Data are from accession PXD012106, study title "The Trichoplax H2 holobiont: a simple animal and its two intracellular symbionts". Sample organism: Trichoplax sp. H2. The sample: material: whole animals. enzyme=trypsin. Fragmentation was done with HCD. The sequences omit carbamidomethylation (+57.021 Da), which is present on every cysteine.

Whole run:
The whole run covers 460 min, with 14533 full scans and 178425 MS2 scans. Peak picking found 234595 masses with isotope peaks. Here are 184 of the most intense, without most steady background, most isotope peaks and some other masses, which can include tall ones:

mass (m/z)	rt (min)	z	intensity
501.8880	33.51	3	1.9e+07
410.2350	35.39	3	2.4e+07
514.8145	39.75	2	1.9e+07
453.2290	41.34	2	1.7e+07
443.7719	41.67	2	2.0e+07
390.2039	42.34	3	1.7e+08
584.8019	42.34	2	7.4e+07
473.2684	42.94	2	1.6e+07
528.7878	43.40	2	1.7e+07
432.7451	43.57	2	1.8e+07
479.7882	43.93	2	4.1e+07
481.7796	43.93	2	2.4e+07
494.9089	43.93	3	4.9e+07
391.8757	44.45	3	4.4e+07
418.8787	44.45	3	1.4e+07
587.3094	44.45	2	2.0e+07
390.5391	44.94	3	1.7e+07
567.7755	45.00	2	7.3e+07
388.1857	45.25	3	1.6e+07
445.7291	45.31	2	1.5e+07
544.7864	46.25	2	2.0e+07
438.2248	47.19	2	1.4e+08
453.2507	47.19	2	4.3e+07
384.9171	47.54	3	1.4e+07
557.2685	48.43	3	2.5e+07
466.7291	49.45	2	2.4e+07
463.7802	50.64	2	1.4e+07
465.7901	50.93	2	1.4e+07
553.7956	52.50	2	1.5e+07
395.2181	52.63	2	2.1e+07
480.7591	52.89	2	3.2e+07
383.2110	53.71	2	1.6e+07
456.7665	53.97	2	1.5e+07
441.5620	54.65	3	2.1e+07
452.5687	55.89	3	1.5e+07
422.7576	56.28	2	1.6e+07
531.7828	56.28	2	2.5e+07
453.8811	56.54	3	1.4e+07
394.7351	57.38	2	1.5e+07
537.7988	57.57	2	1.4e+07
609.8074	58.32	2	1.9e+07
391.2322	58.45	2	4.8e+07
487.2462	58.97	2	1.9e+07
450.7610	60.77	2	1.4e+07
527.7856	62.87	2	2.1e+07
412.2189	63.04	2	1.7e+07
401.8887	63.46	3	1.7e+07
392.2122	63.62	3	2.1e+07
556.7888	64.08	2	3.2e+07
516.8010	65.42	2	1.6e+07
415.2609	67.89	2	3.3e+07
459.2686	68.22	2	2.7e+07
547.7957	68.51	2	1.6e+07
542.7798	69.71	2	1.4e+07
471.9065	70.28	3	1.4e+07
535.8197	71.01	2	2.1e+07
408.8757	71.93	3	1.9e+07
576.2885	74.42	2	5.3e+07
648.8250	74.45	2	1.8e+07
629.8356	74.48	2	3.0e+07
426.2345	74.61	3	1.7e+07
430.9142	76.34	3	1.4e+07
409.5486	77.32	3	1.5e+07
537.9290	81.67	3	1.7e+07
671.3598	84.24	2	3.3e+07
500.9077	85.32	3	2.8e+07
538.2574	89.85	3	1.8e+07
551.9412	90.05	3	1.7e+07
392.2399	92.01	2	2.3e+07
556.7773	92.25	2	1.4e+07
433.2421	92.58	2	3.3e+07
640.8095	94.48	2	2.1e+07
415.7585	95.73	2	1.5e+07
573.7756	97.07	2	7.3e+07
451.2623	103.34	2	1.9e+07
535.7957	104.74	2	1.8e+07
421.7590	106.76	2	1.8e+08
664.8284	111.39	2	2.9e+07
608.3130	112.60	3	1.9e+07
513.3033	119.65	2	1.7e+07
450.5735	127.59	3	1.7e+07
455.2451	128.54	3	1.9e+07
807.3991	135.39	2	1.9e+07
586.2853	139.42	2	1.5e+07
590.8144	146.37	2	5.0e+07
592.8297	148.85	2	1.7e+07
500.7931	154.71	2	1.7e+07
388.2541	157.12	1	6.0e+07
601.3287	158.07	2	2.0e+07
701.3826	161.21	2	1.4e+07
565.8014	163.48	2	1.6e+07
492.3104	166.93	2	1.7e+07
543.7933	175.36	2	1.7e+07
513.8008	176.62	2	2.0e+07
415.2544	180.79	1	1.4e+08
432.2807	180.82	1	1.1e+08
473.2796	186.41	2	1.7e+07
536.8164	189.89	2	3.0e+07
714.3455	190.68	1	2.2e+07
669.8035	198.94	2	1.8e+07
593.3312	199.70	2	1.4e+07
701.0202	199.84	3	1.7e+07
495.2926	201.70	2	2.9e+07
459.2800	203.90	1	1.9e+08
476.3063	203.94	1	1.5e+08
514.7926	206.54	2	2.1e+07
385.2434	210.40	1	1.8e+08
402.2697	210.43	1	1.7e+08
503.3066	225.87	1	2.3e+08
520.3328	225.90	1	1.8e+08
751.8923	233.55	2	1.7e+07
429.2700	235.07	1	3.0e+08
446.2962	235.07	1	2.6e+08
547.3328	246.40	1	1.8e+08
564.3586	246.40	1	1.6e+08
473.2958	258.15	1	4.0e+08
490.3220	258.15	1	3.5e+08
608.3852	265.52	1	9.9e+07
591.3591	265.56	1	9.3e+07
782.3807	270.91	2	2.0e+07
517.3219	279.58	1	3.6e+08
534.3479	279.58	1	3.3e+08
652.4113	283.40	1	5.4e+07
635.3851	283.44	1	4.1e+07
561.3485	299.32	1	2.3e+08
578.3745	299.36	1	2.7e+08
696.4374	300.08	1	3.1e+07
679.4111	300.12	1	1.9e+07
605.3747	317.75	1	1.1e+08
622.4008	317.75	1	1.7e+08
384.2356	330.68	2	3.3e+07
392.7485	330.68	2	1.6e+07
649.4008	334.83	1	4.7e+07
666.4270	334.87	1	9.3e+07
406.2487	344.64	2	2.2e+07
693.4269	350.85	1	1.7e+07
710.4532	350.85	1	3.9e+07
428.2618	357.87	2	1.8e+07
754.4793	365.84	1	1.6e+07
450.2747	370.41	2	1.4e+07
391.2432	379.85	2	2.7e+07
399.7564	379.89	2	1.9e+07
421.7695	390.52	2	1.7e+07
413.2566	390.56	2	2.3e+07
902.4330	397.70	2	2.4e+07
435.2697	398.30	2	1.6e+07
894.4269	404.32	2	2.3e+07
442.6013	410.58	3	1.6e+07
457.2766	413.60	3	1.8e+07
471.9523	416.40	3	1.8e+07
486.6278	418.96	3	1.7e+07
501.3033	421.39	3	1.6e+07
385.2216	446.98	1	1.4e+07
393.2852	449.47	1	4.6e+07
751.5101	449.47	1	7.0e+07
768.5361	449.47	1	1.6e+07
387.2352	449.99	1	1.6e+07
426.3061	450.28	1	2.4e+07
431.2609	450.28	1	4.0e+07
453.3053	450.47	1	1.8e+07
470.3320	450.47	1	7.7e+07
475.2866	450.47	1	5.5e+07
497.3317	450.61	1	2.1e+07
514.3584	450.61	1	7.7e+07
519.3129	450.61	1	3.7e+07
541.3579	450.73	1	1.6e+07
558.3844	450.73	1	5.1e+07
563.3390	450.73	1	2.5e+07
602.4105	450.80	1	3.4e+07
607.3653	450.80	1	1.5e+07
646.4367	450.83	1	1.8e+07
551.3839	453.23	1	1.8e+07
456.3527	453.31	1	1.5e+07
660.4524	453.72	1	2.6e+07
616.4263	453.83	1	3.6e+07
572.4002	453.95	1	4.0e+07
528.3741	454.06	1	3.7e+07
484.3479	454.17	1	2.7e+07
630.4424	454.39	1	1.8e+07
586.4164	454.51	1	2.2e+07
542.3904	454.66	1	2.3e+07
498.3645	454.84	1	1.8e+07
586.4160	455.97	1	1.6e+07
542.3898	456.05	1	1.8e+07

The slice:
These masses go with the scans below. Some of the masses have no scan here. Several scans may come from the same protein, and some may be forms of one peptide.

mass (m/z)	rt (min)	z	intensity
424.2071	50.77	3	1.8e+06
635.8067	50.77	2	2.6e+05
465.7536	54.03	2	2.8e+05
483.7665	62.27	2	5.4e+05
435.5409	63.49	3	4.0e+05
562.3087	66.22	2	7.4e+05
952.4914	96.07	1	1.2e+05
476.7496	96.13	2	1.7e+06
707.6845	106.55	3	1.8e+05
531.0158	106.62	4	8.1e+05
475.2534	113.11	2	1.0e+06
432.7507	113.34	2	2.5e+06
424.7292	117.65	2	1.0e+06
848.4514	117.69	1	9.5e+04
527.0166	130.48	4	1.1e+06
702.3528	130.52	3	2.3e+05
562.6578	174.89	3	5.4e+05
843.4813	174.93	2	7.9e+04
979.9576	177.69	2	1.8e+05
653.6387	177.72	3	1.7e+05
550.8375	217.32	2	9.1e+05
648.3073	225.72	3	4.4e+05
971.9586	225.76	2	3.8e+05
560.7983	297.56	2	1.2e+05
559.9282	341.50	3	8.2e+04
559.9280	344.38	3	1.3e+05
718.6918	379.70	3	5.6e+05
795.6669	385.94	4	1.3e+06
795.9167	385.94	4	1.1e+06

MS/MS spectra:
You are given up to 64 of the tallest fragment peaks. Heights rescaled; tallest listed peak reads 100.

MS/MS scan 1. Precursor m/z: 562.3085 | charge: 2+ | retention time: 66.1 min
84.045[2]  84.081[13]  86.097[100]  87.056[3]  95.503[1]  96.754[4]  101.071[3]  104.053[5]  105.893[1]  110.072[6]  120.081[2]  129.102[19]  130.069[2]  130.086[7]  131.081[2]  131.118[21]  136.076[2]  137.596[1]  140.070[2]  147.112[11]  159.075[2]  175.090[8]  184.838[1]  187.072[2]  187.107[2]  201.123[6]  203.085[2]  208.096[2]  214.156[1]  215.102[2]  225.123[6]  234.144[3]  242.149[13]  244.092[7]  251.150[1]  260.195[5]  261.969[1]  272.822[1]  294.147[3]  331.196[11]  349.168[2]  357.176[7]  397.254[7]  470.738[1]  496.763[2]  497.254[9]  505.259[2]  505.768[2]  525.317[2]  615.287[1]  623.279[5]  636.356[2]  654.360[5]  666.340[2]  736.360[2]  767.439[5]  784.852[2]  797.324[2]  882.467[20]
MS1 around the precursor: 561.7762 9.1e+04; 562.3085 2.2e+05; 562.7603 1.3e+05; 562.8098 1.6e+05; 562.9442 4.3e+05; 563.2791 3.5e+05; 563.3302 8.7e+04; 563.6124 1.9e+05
Assigned peaks:
84.05,imm(E-H2O)
84.08,imm(K-NH3)
86.10,imm(L/I)
101.07,imm(Q)
110.07,imm(H)
129.10,y1-H2O
130.09,y1-NH3
147.11,y1
214.16,a2
225.12,b2-NH3
242.15,b2
244.09,int QD
251.15,int HI
260.20,y2
357.18,b3
397.25,y3
496.76,y8-H2O++
497.25,y8-NH3++
505.77,y8++
525.32,y4
654.36,y5
767.44,y6
882.47,y7
Best match: IQDLEQHIK - very strong, 99%

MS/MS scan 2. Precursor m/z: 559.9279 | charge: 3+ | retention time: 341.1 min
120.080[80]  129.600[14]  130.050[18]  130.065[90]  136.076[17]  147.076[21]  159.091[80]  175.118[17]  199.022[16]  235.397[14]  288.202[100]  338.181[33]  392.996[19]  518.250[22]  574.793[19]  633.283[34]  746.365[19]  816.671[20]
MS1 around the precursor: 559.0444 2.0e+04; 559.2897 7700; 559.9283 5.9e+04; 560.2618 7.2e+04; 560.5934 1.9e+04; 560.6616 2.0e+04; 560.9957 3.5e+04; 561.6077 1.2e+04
Assigned peaks:
120.08,imm(F)
159.09,imm(W)
175.12,y1
288.20,y2
338.18,b3
518.25,y4
633.28,y5
746.37,y6
Best match: SHICFWTIDDDLR - very strong, 99%

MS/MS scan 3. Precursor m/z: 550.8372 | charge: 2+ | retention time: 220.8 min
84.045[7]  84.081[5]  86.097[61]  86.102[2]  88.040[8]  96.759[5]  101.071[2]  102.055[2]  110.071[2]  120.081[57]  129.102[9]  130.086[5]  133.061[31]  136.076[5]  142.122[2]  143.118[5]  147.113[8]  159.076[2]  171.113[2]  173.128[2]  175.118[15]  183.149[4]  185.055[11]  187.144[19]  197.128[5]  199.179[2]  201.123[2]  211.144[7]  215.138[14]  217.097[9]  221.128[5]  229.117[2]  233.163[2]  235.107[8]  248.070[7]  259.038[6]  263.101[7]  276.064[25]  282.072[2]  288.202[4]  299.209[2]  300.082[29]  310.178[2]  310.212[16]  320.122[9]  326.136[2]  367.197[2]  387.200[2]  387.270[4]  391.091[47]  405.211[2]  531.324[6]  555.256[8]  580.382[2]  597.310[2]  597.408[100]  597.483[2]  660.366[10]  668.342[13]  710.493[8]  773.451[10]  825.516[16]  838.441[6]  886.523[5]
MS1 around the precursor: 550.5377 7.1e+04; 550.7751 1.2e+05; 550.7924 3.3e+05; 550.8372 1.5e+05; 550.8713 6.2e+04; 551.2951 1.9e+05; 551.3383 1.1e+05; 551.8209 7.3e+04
Assigned peaks:
84.05,imm(E-H2O)
86.10,imm(L/I)
102.06,imm(E)
175.12,y1
187.14,a2
197.13,b2-H2O
215.14,b2
310.21,b3-H2O
531.32,y5
660.37,y6
773.45,y7
Best match: ITILETALAR - very strong, 99%
Probable second peptide in the scan: FDGILGMGYK, charge 2, m/z 550.78; its peaks: y1 147.11, b2 263.10, b3 320.12, y3 367.20, y5 555.26, y6 668.34, y8 838.44

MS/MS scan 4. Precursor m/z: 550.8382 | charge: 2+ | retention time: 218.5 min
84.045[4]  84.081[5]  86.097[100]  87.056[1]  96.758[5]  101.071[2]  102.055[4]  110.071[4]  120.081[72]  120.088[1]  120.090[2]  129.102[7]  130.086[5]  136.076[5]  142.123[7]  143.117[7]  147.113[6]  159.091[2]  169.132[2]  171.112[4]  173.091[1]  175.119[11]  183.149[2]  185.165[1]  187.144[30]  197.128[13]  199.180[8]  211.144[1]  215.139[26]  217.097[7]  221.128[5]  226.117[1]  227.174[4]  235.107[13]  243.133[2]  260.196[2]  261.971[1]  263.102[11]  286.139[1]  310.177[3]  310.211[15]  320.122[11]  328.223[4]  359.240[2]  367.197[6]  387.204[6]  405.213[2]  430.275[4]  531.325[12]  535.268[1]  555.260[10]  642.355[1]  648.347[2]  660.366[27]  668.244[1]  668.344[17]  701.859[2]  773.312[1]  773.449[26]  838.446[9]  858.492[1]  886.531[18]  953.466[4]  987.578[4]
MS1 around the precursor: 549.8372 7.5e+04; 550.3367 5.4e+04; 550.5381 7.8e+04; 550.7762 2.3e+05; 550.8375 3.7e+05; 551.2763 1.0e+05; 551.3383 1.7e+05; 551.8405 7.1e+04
The same precursor as scan 3, but 2 min earlier. The peaks in common include that scan's b2, y1, y5, y6 and y7.
Assigned peaks:
84.05,imm(E-H2O)
86.10,imm(L/I)
102.06,imm(E)
173.09,int TA
175.12,y1
187.14,a2
197.13,b2-H2O
199.18,int IL-CO
215.14,b2
227.17,int IL
243.13,int LE
310.21,b3-H2O
328.22,b3
359.24,y3
430.28,y4
531.33,y5
642.36,y6-H2O
660.37,y6
773.45,y7
886.53,y8
987.58,y9
Best match: ITILETALAR - very strong, 99%
Probable second peptide in the scan: FDGILGMGYK, charge 2, m/z 550.78; its peaks: y1 147.11, b2 263.10, y2 310.18, b3 320.12, y3 367.20, y5 555.26, y6 668.34, y8 838.45

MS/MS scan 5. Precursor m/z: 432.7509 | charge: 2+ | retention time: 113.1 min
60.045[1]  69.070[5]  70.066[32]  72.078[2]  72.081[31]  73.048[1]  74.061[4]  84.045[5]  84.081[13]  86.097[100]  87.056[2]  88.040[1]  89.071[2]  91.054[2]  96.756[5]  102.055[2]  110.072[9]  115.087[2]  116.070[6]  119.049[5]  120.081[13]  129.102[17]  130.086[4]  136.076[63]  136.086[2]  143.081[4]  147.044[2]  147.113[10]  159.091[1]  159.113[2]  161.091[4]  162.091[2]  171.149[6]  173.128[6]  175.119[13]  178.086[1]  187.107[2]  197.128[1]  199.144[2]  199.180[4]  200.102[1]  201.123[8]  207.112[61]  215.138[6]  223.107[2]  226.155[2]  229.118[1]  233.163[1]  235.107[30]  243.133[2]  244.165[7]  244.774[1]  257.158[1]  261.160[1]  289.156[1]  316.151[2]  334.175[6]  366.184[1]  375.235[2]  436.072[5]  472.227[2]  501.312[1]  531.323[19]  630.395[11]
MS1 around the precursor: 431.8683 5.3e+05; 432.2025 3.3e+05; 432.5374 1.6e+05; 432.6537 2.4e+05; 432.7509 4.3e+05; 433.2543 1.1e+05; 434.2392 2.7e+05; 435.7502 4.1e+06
Assigned peaks:
60.05,a1
72.08,imm(V)
74.06,imm(T)
120.08,imm(F)
175.12,y1
207.11,a2
235.11,b2
257.16,y2-NH3
334.18,b3
375.24,y3
531.32,y5
630.40,y6
Best match: SFVVGTVR - strong, 90%

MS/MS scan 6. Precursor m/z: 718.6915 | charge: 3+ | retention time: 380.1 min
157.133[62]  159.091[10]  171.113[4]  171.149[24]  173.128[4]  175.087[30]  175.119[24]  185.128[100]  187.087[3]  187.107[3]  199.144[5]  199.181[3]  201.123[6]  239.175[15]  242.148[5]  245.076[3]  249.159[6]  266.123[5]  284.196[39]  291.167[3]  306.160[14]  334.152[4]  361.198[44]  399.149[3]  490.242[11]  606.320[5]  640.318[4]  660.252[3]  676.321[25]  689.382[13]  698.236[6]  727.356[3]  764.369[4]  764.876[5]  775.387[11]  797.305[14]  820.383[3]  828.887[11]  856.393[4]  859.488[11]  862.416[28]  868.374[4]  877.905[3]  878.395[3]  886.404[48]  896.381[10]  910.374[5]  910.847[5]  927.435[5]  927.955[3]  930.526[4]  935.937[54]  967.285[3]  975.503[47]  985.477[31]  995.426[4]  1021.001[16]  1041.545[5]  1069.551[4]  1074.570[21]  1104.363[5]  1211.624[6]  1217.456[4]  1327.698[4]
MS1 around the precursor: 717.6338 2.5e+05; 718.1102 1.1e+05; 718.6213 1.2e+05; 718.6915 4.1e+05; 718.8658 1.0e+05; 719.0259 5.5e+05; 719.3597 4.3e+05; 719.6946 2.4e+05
Assigned peaks:
157.13,a2
159.09,imm(W)
171.11,int AV
171.15,int VV-CO
173.13,int LS-CO
175.12,y1
185.13,b2
187.11,int SV
199.14,int VV
201.12,int LS
245.08,int DE
284.20,b3
361.20,y2
490.24,y3
606.32,y9++
676.32,y4
764.37,y12++
764.88,y12++ iso1
775.39,y5
820.38,y13-NH3++
828.89,y13++
862.42,y6
886.40,y14++
927.44,y15-NH3++
935.94,y15++
975.50,y7
985.48,y16++
1021.00,y17++
1074.57,y8
1211.62,y9
Best match: LAVVDESNDHVLSVWEWR - very strong, 99%

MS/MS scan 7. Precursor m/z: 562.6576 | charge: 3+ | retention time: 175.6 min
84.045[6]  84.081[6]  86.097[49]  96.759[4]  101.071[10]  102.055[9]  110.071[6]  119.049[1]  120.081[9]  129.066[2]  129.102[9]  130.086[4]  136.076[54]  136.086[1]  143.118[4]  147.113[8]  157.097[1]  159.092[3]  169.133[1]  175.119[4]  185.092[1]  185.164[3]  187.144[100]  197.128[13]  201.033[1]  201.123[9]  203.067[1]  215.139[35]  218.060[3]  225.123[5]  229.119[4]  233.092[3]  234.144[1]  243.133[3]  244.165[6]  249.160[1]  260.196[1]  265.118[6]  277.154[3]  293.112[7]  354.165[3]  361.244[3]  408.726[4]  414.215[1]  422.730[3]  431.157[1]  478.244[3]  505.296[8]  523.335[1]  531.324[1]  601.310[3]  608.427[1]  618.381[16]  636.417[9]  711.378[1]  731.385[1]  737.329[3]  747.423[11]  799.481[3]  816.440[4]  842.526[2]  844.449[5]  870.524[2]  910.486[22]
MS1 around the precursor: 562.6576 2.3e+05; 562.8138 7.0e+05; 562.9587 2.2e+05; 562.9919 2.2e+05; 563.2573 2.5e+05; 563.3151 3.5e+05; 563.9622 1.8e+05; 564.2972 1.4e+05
Assigned peaks:
84.08,imm(K-NH3)
86.10,imm(L/I)
129.10,y1-H2O
130.09,y1-NH3
136.08,imm(Y)
147.11,y1
244.17,y2
408.73,y8++
523.34,b5
608.43,a6
636.42,b6
799.48,b7
816.44,y8
842.53,a8
870.52,b8
Best match: GRPVLLYAPSSTSIPK - strong, 90%
Probable second peptide in the scan: TLYELGSTLK, charge 2, m/z 562.81; its peaks: b2 215.14, y2 260.20, y3 361.24, y5 505.30, y6 618.38, y7 747.42, y8 910.49

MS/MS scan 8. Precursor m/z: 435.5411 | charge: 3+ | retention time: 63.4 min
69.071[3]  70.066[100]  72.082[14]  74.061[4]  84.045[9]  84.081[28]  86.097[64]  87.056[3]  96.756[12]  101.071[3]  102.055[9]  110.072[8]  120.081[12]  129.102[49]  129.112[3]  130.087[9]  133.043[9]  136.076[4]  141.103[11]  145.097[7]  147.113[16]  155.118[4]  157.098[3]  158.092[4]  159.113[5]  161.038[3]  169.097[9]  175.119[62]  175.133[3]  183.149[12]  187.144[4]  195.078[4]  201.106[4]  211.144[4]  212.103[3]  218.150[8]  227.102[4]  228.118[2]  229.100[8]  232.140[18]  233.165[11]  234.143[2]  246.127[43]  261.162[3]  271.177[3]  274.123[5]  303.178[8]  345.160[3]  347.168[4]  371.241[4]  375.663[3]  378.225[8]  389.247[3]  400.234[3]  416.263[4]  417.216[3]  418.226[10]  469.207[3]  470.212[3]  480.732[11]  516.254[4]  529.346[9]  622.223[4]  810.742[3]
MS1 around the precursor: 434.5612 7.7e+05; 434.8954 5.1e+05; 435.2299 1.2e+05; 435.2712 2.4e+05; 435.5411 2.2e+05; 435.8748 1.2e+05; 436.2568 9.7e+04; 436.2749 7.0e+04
Assigned peaks:
70.07,imm(P)
84.08,imm(K-NH3)
86.10,imm(L/I)
129.11,imm(R)
133.04,a1
141.10,int AP-CO
158.09,y1-NH3
169.10,int AP
175.12,y1
183.15,int PI-CO
211.14,int PI
232.14,y2
246.13,a2
274.12,b2
345.16,b3
347.17,y3
375.66,y6++
480.73,y8++
516.25,y9++
622.22,y5
Best match: CIAPIKCDDGR - very strong, 99%

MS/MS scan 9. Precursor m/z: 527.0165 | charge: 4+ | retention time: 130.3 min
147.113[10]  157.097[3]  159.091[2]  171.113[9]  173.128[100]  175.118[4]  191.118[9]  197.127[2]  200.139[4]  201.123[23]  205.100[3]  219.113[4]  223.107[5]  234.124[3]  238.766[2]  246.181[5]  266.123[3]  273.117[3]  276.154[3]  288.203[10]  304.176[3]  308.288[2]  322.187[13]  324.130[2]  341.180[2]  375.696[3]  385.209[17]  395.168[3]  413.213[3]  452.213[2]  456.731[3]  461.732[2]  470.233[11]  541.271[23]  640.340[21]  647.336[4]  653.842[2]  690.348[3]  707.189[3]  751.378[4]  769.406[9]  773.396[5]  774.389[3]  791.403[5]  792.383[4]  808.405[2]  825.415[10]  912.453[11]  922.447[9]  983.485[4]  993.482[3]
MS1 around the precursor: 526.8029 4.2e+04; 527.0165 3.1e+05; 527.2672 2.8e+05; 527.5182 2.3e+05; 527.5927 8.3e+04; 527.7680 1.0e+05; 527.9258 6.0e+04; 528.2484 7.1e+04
Assigned peaks:
147.11,y1
157.10,int GV
171.11,int VA
173.13,a2
201.12,b2
266.12,int AGH
273.12,int SGQ
276.15,y2
322.19,int AIH
324.13,int GHE
375.70,y7-H2O++
395.17,int AGHE
413.21,y3
456.73,y9++
470.23,y4
541.27,y5
640.34,y6
751.38,y7-NH3
773.40,b8-H2O
791.40,b8
792.38,y16++
825.42,y8
912.45,y9
983.49,y10
Best match: SLAIHPDGVTMASGQVAGHEK - very strong, 99%

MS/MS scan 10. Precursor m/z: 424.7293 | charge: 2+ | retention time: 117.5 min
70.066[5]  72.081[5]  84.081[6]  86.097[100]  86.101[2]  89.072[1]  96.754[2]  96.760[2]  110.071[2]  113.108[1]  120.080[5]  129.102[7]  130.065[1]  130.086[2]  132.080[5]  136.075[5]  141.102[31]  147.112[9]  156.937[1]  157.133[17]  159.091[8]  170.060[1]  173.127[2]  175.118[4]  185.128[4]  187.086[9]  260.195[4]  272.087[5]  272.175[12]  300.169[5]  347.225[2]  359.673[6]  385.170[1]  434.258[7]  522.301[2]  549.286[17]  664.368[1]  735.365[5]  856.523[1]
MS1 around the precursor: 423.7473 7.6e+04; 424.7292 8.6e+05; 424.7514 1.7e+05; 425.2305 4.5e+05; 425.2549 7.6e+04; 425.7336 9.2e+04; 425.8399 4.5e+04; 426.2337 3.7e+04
Assigned peaks:
84.08,imm(K-NH3)
86.10,imm(L/I)
129.10,y1-H2O
130.09,y1-NH3
147.11,y1
159.09,imm(W)
260.20,y2
272.18,a2
300.17,b2
347.23,y3
359.67,y6-NH3++
434.26,y4
549.29,y5
735.37,y6
Best match: LWDSSLK - very strong, 99%

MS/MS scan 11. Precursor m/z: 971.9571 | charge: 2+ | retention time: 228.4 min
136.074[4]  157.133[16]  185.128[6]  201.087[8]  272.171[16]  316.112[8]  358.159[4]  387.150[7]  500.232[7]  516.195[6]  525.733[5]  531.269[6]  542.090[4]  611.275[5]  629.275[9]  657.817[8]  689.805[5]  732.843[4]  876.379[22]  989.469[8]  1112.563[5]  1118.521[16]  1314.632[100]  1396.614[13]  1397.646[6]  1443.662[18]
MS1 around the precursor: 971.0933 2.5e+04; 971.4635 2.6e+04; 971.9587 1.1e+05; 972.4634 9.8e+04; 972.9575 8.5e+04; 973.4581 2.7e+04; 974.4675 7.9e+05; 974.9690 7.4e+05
Assigned peaks:
157.13,a2
185.13,b2
201.09,int AE
272.17,y2
316.11,int EDA
358.16,int IED
500.23,b5
531.27,y5
629.28,b6
657.82,y12++
876.38,y8
989.47,y9
1118.52,y10
1314.63,y12
1443.66,y13
Best match: AIEDAEPVELSEEMGAPR - strong, 90%

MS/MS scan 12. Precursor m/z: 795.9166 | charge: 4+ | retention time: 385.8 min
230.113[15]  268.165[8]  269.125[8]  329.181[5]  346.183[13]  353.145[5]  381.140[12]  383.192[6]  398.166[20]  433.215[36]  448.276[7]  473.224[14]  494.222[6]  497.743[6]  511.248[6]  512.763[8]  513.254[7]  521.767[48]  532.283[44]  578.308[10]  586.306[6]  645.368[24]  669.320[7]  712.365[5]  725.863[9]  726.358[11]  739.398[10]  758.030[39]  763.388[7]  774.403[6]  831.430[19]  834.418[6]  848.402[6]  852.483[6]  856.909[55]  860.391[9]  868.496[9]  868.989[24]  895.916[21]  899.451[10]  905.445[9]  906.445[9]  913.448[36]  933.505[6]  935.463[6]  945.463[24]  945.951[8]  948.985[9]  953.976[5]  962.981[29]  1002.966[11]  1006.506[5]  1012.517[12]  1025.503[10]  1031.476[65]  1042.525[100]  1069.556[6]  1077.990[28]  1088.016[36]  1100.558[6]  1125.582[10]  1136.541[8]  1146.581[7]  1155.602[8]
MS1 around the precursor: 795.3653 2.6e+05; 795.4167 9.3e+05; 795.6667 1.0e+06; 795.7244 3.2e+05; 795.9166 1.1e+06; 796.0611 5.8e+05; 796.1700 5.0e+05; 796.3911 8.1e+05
Assigned peaks:
269.13,int PNG
346.18,y4
398.17,int PNGE
433.22,y5
473.22,b4
511.25,int PNGEI
512.76,y11-H2O++
513.25,y11-NH3++
521.77,y11++
532.28,y6
578.31,y12++
586.31,b5
645.37,y7
669.32,b12++
725.86,b13++
726.36,b13++ iso1
774.40,y8
831.43,y9
848.40,b15-NH3++
856.91,b15++
913.45,b16++
945.46,y10
953.98,b17-H2O++
962.98,b17++
1012.52,b18++
1025.50,y11-NH3
1042.53,y11
1155.60,y12
Best match: ITEELKDAHEGNIFDLVVLPNGEIVSGGGR at M+2 - very strong, 99%

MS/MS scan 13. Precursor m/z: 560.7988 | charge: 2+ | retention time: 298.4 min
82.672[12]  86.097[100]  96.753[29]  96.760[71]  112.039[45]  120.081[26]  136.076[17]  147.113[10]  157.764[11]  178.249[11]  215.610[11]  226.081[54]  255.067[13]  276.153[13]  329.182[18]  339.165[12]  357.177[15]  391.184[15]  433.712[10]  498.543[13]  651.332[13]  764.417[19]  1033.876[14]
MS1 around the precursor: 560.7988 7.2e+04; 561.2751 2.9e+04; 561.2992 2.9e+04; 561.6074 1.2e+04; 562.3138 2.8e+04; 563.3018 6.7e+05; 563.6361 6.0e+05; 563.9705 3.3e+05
Assigned peaks:
86.10,imm(L/I)
120.08,imm(F)
147.11,y1
226.08,b2-H2O
276.15,y2
329.18,a3
339.17,b3-H2O
357.18,b3
391.18,y3
651.33,y5
764.42,y6
Best match: (+42.01)-SNLLFIDEK - very strong, 99%

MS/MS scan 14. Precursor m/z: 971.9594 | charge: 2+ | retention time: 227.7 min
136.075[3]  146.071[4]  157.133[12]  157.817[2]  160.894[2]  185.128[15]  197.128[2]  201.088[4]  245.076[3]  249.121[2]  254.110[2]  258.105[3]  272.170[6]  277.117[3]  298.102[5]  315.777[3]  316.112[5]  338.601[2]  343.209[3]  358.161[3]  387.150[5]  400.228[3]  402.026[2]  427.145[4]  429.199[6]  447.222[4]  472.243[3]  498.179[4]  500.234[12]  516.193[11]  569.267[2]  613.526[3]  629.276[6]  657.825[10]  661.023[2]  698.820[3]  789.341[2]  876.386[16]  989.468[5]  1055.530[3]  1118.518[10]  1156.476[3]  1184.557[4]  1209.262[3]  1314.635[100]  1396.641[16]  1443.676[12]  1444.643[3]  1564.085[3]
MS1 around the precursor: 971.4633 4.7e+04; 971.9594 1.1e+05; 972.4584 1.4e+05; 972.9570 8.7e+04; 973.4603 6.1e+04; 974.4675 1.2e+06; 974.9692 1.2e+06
Same precursor as scan 11. The peaks in common include scan 11's b6, y2, y8, y9, y10, y12, y12++ and y13.
Assigned peaks:
157.13,a2
185.13,b2
197.13,int PV
201.09,int AE
245.08,int ED
272.17,y2
298.10,int EDA-H2O
316.11,int EDA
343.21,y3
358.16,int IED
400.23,y4
429.20,b4
472.24,a5
500.23,b5
629.28,b6
657.83,y12++
876.39,y8
989.47,y9
1118.52,y10
1314.64,y12
1443.68,y13
Best match: AIEDAEPVELSEEMGAPR - very strong, 99%

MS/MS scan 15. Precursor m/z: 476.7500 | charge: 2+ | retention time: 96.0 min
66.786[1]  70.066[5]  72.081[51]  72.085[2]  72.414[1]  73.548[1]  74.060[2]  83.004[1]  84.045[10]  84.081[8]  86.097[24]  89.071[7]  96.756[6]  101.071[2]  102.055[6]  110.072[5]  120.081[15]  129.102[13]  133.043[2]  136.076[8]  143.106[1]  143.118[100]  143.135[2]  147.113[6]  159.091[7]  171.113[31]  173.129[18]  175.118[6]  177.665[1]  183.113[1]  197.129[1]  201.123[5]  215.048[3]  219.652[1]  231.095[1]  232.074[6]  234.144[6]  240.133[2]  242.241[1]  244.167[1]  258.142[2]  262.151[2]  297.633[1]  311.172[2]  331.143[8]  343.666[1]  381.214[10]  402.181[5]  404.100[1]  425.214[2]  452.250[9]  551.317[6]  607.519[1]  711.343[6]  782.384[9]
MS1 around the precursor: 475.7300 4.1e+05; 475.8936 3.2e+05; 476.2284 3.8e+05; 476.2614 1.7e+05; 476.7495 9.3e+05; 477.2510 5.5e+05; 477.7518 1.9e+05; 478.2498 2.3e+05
Assigned peaks:
72.08,imm(V)
84.08,imm(K-NH3)
120.08,imm(F)
129.10,y1-H2O
133.04,imm(C(cam))
143.12,a2
147.11,y1
171.11,b2
232.07,int AC
234.14,y2
331.14,int VAC
381.21,y3
402.18,b4
452.25,y4
551.32,y5
711.34,y6
782.38,y7
Best match: AVACVAFSK - very strong, 99%

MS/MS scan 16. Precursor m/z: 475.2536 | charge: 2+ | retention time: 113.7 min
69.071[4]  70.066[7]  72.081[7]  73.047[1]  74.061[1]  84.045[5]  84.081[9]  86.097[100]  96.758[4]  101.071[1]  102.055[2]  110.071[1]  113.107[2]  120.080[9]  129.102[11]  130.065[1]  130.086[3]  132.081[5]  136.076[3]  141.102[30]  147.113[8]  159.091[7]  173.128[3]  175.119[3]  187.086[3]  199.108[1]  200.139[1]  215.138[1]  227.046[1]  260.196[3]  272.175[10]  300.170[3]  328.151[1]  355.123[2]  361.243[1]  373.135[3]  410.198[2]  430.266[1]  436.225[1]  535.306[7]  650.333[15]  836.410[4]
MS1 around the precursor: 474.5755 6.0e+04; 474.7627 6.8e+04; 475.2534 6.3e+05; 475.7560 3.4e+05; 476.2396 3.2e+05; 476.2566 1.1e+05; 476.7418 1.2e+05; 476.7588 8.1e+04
Assigned peaks:
74.06,imm(T)
84.08,imm(K-NH3)
86.10,imm(L/I)
129.10,y1-H2O
130.09,y1-NH3
147.11,y1
159.09,imm(W)
215.14,int TL
260.20,y2
272.18,a2
300.17,b2
361.24,y3
410.20,y7-NH3++
430.27,y4-H2O
535.31,y5
650.33,y6
836.41,y7
Best match: IWDSSTLK - very strong, 99%

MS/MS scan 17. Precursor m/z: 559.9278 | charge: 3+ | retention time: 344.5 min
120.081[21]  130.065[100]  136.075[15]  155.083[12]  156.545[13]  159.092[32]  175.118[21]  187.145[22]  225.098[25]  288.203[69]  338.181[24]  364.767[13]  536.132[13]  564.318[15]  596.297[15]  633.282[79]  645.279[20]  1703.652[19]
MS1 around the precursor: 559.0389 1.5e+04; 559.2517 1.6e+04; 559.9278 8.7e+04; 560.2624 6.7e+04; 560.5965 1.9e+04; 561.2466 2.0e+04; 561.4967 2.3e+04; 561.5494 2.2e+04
The same precursor as scan 2, but 3 min later. The peaks in common include that scan's b3, y1, y2 and y5.
Assigned peaks:
120.08,imm(F)
159.09,imm(W)
175.12,y1
225.10,b2
288.20,y2
338.18,b3
633.28,y5
645.28,b5
Best match: SHICFWTIDDDLR - very strong, 99%

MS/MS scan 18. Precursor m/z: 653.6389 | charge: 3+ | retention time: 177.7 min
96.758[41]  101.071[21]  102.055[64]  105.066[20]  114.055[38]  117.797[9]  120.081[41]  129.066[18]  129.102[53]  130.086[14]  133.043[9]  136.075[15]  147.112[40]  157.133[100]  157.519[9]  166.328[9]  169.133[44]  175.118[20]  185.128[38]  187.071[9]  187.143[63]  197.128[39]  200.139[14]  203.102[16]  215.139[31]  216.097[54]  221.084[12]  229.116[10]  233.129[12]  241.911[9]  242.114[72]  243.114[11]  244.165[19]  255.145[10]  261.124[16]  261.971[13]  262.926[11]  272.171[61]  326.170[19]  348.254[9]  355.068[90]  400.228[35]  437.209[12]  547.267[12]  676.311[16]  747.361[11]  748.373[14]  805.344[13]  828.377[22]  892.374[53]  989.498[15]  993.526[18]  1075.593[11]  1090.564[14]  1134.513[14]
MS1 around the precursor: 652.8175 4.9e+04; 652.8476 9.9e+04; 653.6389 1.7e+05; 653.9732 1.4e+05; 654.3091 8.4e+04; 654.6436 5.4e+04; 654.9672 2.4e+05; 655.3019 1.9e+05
Against scan 14, this peptide measures about 15.99 Da heavier. Recurring here: that scan's b2, y2 and y4. Moved by the same mass: that scan's y8 to 892.37, y10 to 1134.51.
Assigned peaks:
102.06,imm(E)
157.13,a2
175.12,y1
185.13,b2
255.15,y2-NH3
272.17,y2
326.17,int EPV
400.23,y4
547.27,y5
676.31,y6
805.34,y7
828.38,y8-CH4SO
892.37,y8
1134.51,y10
Best match: AIEDAEPVELSEEM(+15.99)GAPR - very strong, 99%

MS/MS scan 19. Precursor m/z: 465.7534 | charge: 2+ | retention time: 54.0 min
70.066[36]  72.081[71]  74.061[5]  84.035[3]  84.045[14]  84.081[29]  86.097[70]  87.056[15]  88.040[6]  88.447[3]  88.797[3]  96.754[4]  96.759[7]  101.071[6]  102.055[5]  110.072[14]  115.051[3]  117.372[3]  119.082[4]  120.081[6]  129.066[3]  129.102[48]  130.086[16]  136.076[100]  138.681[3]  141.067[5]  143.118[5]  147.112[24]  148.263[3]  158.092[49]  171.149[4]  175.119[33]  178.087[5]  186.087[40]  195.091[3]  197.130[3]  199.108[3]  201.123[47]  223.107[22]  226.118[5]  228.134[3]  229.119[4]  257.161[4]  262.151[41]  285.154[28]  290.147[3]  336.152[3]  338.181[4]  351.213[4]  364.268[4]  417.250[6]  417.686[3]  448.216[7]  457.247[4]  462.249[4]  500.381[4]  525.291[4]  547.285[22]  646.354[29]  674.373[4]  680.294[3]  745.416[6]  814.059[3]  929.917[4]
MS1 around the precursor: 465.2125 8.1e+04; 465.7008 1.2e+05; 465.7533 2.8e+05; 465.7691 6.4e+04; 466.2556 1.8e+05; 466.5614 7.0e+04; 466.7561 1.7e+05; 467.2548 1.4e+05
Assigned peaks:
72.08,imm(V)
87.06,a1
88.04,imm(D)
158.09,a2
175.12,y1
186.09,b2
257.16,a3
262.15,y2
285.15,b3
448.22,y4
457.25,prec-NH3++
547.29,y5
646.35,y6
745.42,y7
Best match: NAVVVADSR - very strong, 99%

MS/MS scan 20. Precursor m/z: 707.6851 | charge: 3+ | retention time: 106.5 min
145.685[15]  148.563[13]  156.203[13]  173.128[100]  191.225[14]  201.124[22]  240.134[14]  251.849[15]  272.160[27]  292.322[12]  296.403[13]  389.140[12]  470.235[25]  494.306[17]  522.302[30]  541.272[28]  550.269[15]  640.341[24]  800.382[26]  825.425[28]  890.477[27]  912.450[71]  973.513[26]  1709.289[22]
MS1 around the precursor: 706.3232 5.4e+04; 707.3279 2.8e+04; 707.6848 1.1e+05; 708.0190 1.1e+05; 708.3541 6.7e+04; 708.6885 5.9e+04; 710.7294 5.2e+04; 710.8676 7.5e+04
Compared with scan 9, this peptide measures about 16.00 Da heavier. Recurring here: scan 9's b2, y4, y5, y6, y8 and y9. Moved by the same mass, divided by the ion's charge: scan 9's y16++ to 800.38.
Assigned peaks:
173.13,a2
201.12,b2
272.16,b3
470.24,y4
494.31,a5
522.30,b5
541.27,y5
640.34,y6
800.38,y16++
825.43,y8
890.48,b9
912.45,y9
973.51,b10-H2O
Best match: SLAIHPDGVTM(+15.99)ASGQVAGHEK - strong, 90%

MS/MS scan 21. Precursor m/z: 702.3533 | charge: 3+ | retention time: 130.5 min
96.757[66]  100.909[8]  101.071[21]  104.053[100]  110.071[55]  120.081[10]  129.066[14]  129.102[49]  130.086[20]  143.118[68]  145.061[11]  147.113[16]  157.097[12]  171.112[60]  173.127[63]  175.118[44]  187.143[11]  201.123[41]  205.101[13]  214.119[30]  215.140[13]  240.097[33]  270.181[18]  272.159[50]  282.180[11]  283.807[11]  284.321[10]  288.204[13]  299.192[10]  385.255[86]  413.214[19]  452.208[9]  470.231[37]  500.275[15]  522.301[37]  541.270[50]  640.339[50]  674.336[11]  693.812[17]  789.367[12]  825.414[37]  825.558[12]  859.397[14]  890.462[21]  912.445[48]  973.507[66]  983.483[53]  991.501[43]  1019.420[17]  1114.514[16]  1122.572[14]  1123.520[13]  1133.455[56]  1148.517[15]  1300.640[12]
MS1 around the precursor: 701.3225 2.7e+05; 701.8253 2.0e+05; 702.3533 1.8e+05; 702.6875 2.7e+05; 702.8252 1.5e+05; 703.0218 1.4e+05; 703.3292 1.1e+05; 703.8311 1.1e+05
The same neutral mass as scan 9, at another charge and at about the same time. The peaks in common include scan 9's y1, y3, y4, y5, y6, y8, y9 and y10.
Assigned peaks:
101.07,imm(Q)
104.05,imm(M)
110.07,imm(H)
129.07,int AG
129.10,y1-H2O
130.09,y1-NH3
143.12,int VA-CO
145.06,int SG
147.11,y1
157.10,int GV
171.11,int VA
173.13,a2
201.12,b2
272.16,b3
413.21,y3
470.23,y4
522.30,b5
541.27,y5
640.34,y6
825.41,y8
890.46,b9
912.45,y9
973.51,b10-H2O
983.48,y10
991.50,b10
1114.51,y11
1122.57,b11
Best match: SLAIHPDGVTMASGQVAGHEK - very strong, 99%

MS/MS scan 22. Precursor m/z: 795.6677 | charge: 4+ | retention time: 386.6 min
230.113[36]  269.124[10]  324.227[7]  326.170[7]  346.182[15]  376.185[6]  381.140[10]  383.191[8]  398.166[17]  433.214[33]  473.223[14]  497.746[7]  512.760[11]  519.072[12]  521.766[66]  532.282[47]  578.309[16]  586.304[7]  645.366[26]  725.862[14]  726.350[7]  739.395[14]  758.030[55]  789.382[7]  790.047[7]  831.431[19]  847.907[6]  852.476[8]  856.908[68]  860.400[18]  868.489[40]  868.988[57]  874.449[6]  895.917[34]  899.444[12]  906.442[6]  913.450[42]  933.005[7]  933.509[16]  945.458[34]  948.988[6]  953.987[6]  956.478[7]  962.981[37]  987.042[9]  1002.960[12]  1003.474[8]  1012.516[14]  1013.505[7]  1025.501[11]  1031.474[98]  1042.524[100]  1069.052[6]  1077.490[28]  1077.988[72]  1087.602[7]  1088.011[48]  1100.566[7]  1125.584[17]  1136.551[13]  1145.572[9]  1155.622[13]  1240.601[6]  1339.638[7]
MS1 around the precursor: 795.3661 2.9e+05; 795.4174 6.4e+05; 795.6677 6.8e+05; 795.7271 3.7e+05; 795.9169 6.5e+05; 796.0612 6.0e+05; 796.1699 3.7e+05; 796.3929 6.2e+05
Assigned peaks:
269.12,int PNG
326.17,b3-H2O
346.18,y4
376.19,int IFD
398.17,int PNGE
433.21,y5
473.22,b4
512.76,y11-H2O++
521.77,y11++
532.28,y6
578.31,y12++
586.30,b5
645.37,y7
725.86,b13++
831.43,y9
847.91,b15-H2O++
856.91,b15++
913.45,b16++
953.99,b17-H2O++
962.98,b17++
1012.52,b18++
1025.50,y11-NH3
1042.52,y11
1069.05,b19++
Best match: ITEELKDAHEGNIFDLVVLPNGEIVSGGGR at M+1 - strong, 90%

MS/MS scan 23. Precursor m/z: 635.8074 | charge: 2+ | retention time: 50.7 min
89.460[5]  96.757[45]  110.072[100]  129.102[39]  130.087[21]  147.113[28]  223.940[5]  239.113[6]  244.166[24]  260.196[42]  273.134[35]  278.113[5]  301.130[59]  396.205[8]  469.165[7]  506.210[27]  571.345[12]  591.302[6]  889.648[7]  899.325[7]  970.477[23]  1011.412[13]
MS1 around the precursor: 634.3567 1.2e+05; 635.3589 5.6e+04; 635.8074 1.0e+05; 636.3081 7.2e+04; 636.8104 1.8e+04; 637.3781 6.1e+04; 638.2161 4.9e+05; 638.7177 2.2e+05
Assigned peaks:
110.07,imm(H)
129.10,y1-H2O
130.09,y1-NH3
147.11,y1
239.11,int HT
260.20,y2
273.13,a2
301.13,b2
396.21,b3-H2O
469.17,int HTDD
506.21,b8++
591.30,y5
970.48,y8
1011.41,b8
Best match: HYLEHTDDIK - strong, 90%

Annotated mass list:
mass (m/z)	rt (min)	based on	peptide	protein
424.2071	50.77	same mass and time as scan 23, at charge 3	HYLEHTDDIK	Uncharacterized protein (B3SAR2)
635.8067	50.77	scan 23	HYLEHTDDIK	Uncharacterized protein (B3SAR2)
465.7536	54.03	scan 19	NAVVVADSR	Ketimine reductase mu-crystallin (B3RRE4)
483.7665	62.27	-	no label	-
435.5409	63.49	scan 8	CIAPIKCDDGR	Uncharacterized protein (B3SAR2)
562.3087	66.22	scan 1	IQDLEQHIK	Uncharacterized protein (B3SAR2)
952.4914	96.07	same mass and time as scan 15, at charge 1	AVACVAFSK	Uncharacterized protein (B3SAR2)
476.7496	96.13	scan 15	AVACVAFSK	Uncharacterized protein (B3SAR2)
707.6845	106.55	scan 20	SLAIHPDGVTM(+15.99)ASGQVAGHEK	Uncharacterized protein (B3SAR2)
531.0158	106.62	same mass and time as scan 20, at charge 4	SLAIHPDGVTM(+15.99)ASGQVAGHEK	Uncharacterized protein (B3SAR2)
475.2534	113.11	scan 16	IWDSSTLK	Uncharacterized protein (B3SAR2)
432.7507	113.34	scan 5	SFVVGTVR	Uncharacterized protein (B3SAR2)
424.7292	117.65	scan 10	LWDSSLK	Uncharacterized protein (B3SAR2)
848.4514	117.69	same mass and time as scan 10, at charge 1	LWDSSLK	Uncharacterized protein (B3SAR2)
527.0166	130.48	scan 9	SLAIHPDGVTMASGQVAGHEK	Uncharacterized protein (B3SAR2)
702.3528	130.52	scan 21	SLAIHPDGVTMASGQVAGHEK	Uncharacterized protein (B3SAR2)
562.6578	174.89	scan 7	GRPVLLYAPSSTSIPK	Uncharacterized protein (B3SAR2)
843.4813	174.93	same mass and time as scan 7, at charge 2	GRPVLLYAPSSTSIPK	Uncharacterized protein (B3SAR2)
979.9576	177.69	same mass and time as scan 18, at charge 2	AIEDAEPVELSEEM(+15.99)GAPR	Uncharacterized protein (B3SAR2)
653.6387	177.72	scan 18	AIEDAEPVELSEEM(+15.99)GAPR	Uncharacterized protein (B3SAR2)
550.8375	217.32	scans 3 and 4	ITILETALAR	Uncharacterized protein (B3SAR2)
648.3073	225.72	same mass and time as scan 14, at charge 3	AIEDAEPVELSEEMGAPR	Uncharacterized protein (B3SAR2)
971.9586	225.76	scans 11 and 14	AIEDAEPVELSEEMGAPR	Uncharacterized protein (B3SAR2)
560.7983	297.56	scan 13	(+42.01)-SNLLFIDEK	Ketimine reductase mu-crystallin (B3RRE4)
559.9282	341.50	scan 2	SHICFWTIDDDLR	Uncharacterized protein (B3SAR2)
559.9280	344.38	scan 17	SHICFWTIDDDLR	Uncharacterized protein (B3SAR2)
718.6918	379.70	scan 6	LAVVDESNDHVLSVWEWR	Uncharacterized protein (B3SAR2)
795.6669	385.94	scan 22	ITEELKDAHEGNIFDLVVLPNGEIVSGGGR at M+1	Uncharacterized protein (B3SAR2)
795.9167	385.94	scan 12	ITEELKDAHEGNIFDLVVLPNGEIVSGGGR at M+2	Uncharacterized protein (B3SAR2)

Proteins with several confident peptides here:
- Scans 1, 2, 3, 4, 5, 6, 7, 8, 9, 10, 11, 12, 14, 15, 16, 17, 18, 20, 21, 22 and 23: 14 peptides of Uncharacterized protein (TRIADDRAFT_63428, B3SAR2, Trichoplax adhaerens). These scans cover residues 27-35, 41-50, 101-116, 173-203, 212-219, 232-240, 247-264, 298-310, 357-386 and 392-435 of its 735 residues.
- Scans 13 and 19: 2 peptides of Ketimine reductase mu-crystallin (TRIADDRAFT_22495, B3RRE4, Trichoplax adhaerens). These scans cover residues 2-10 and 239-247 of its 314 residues.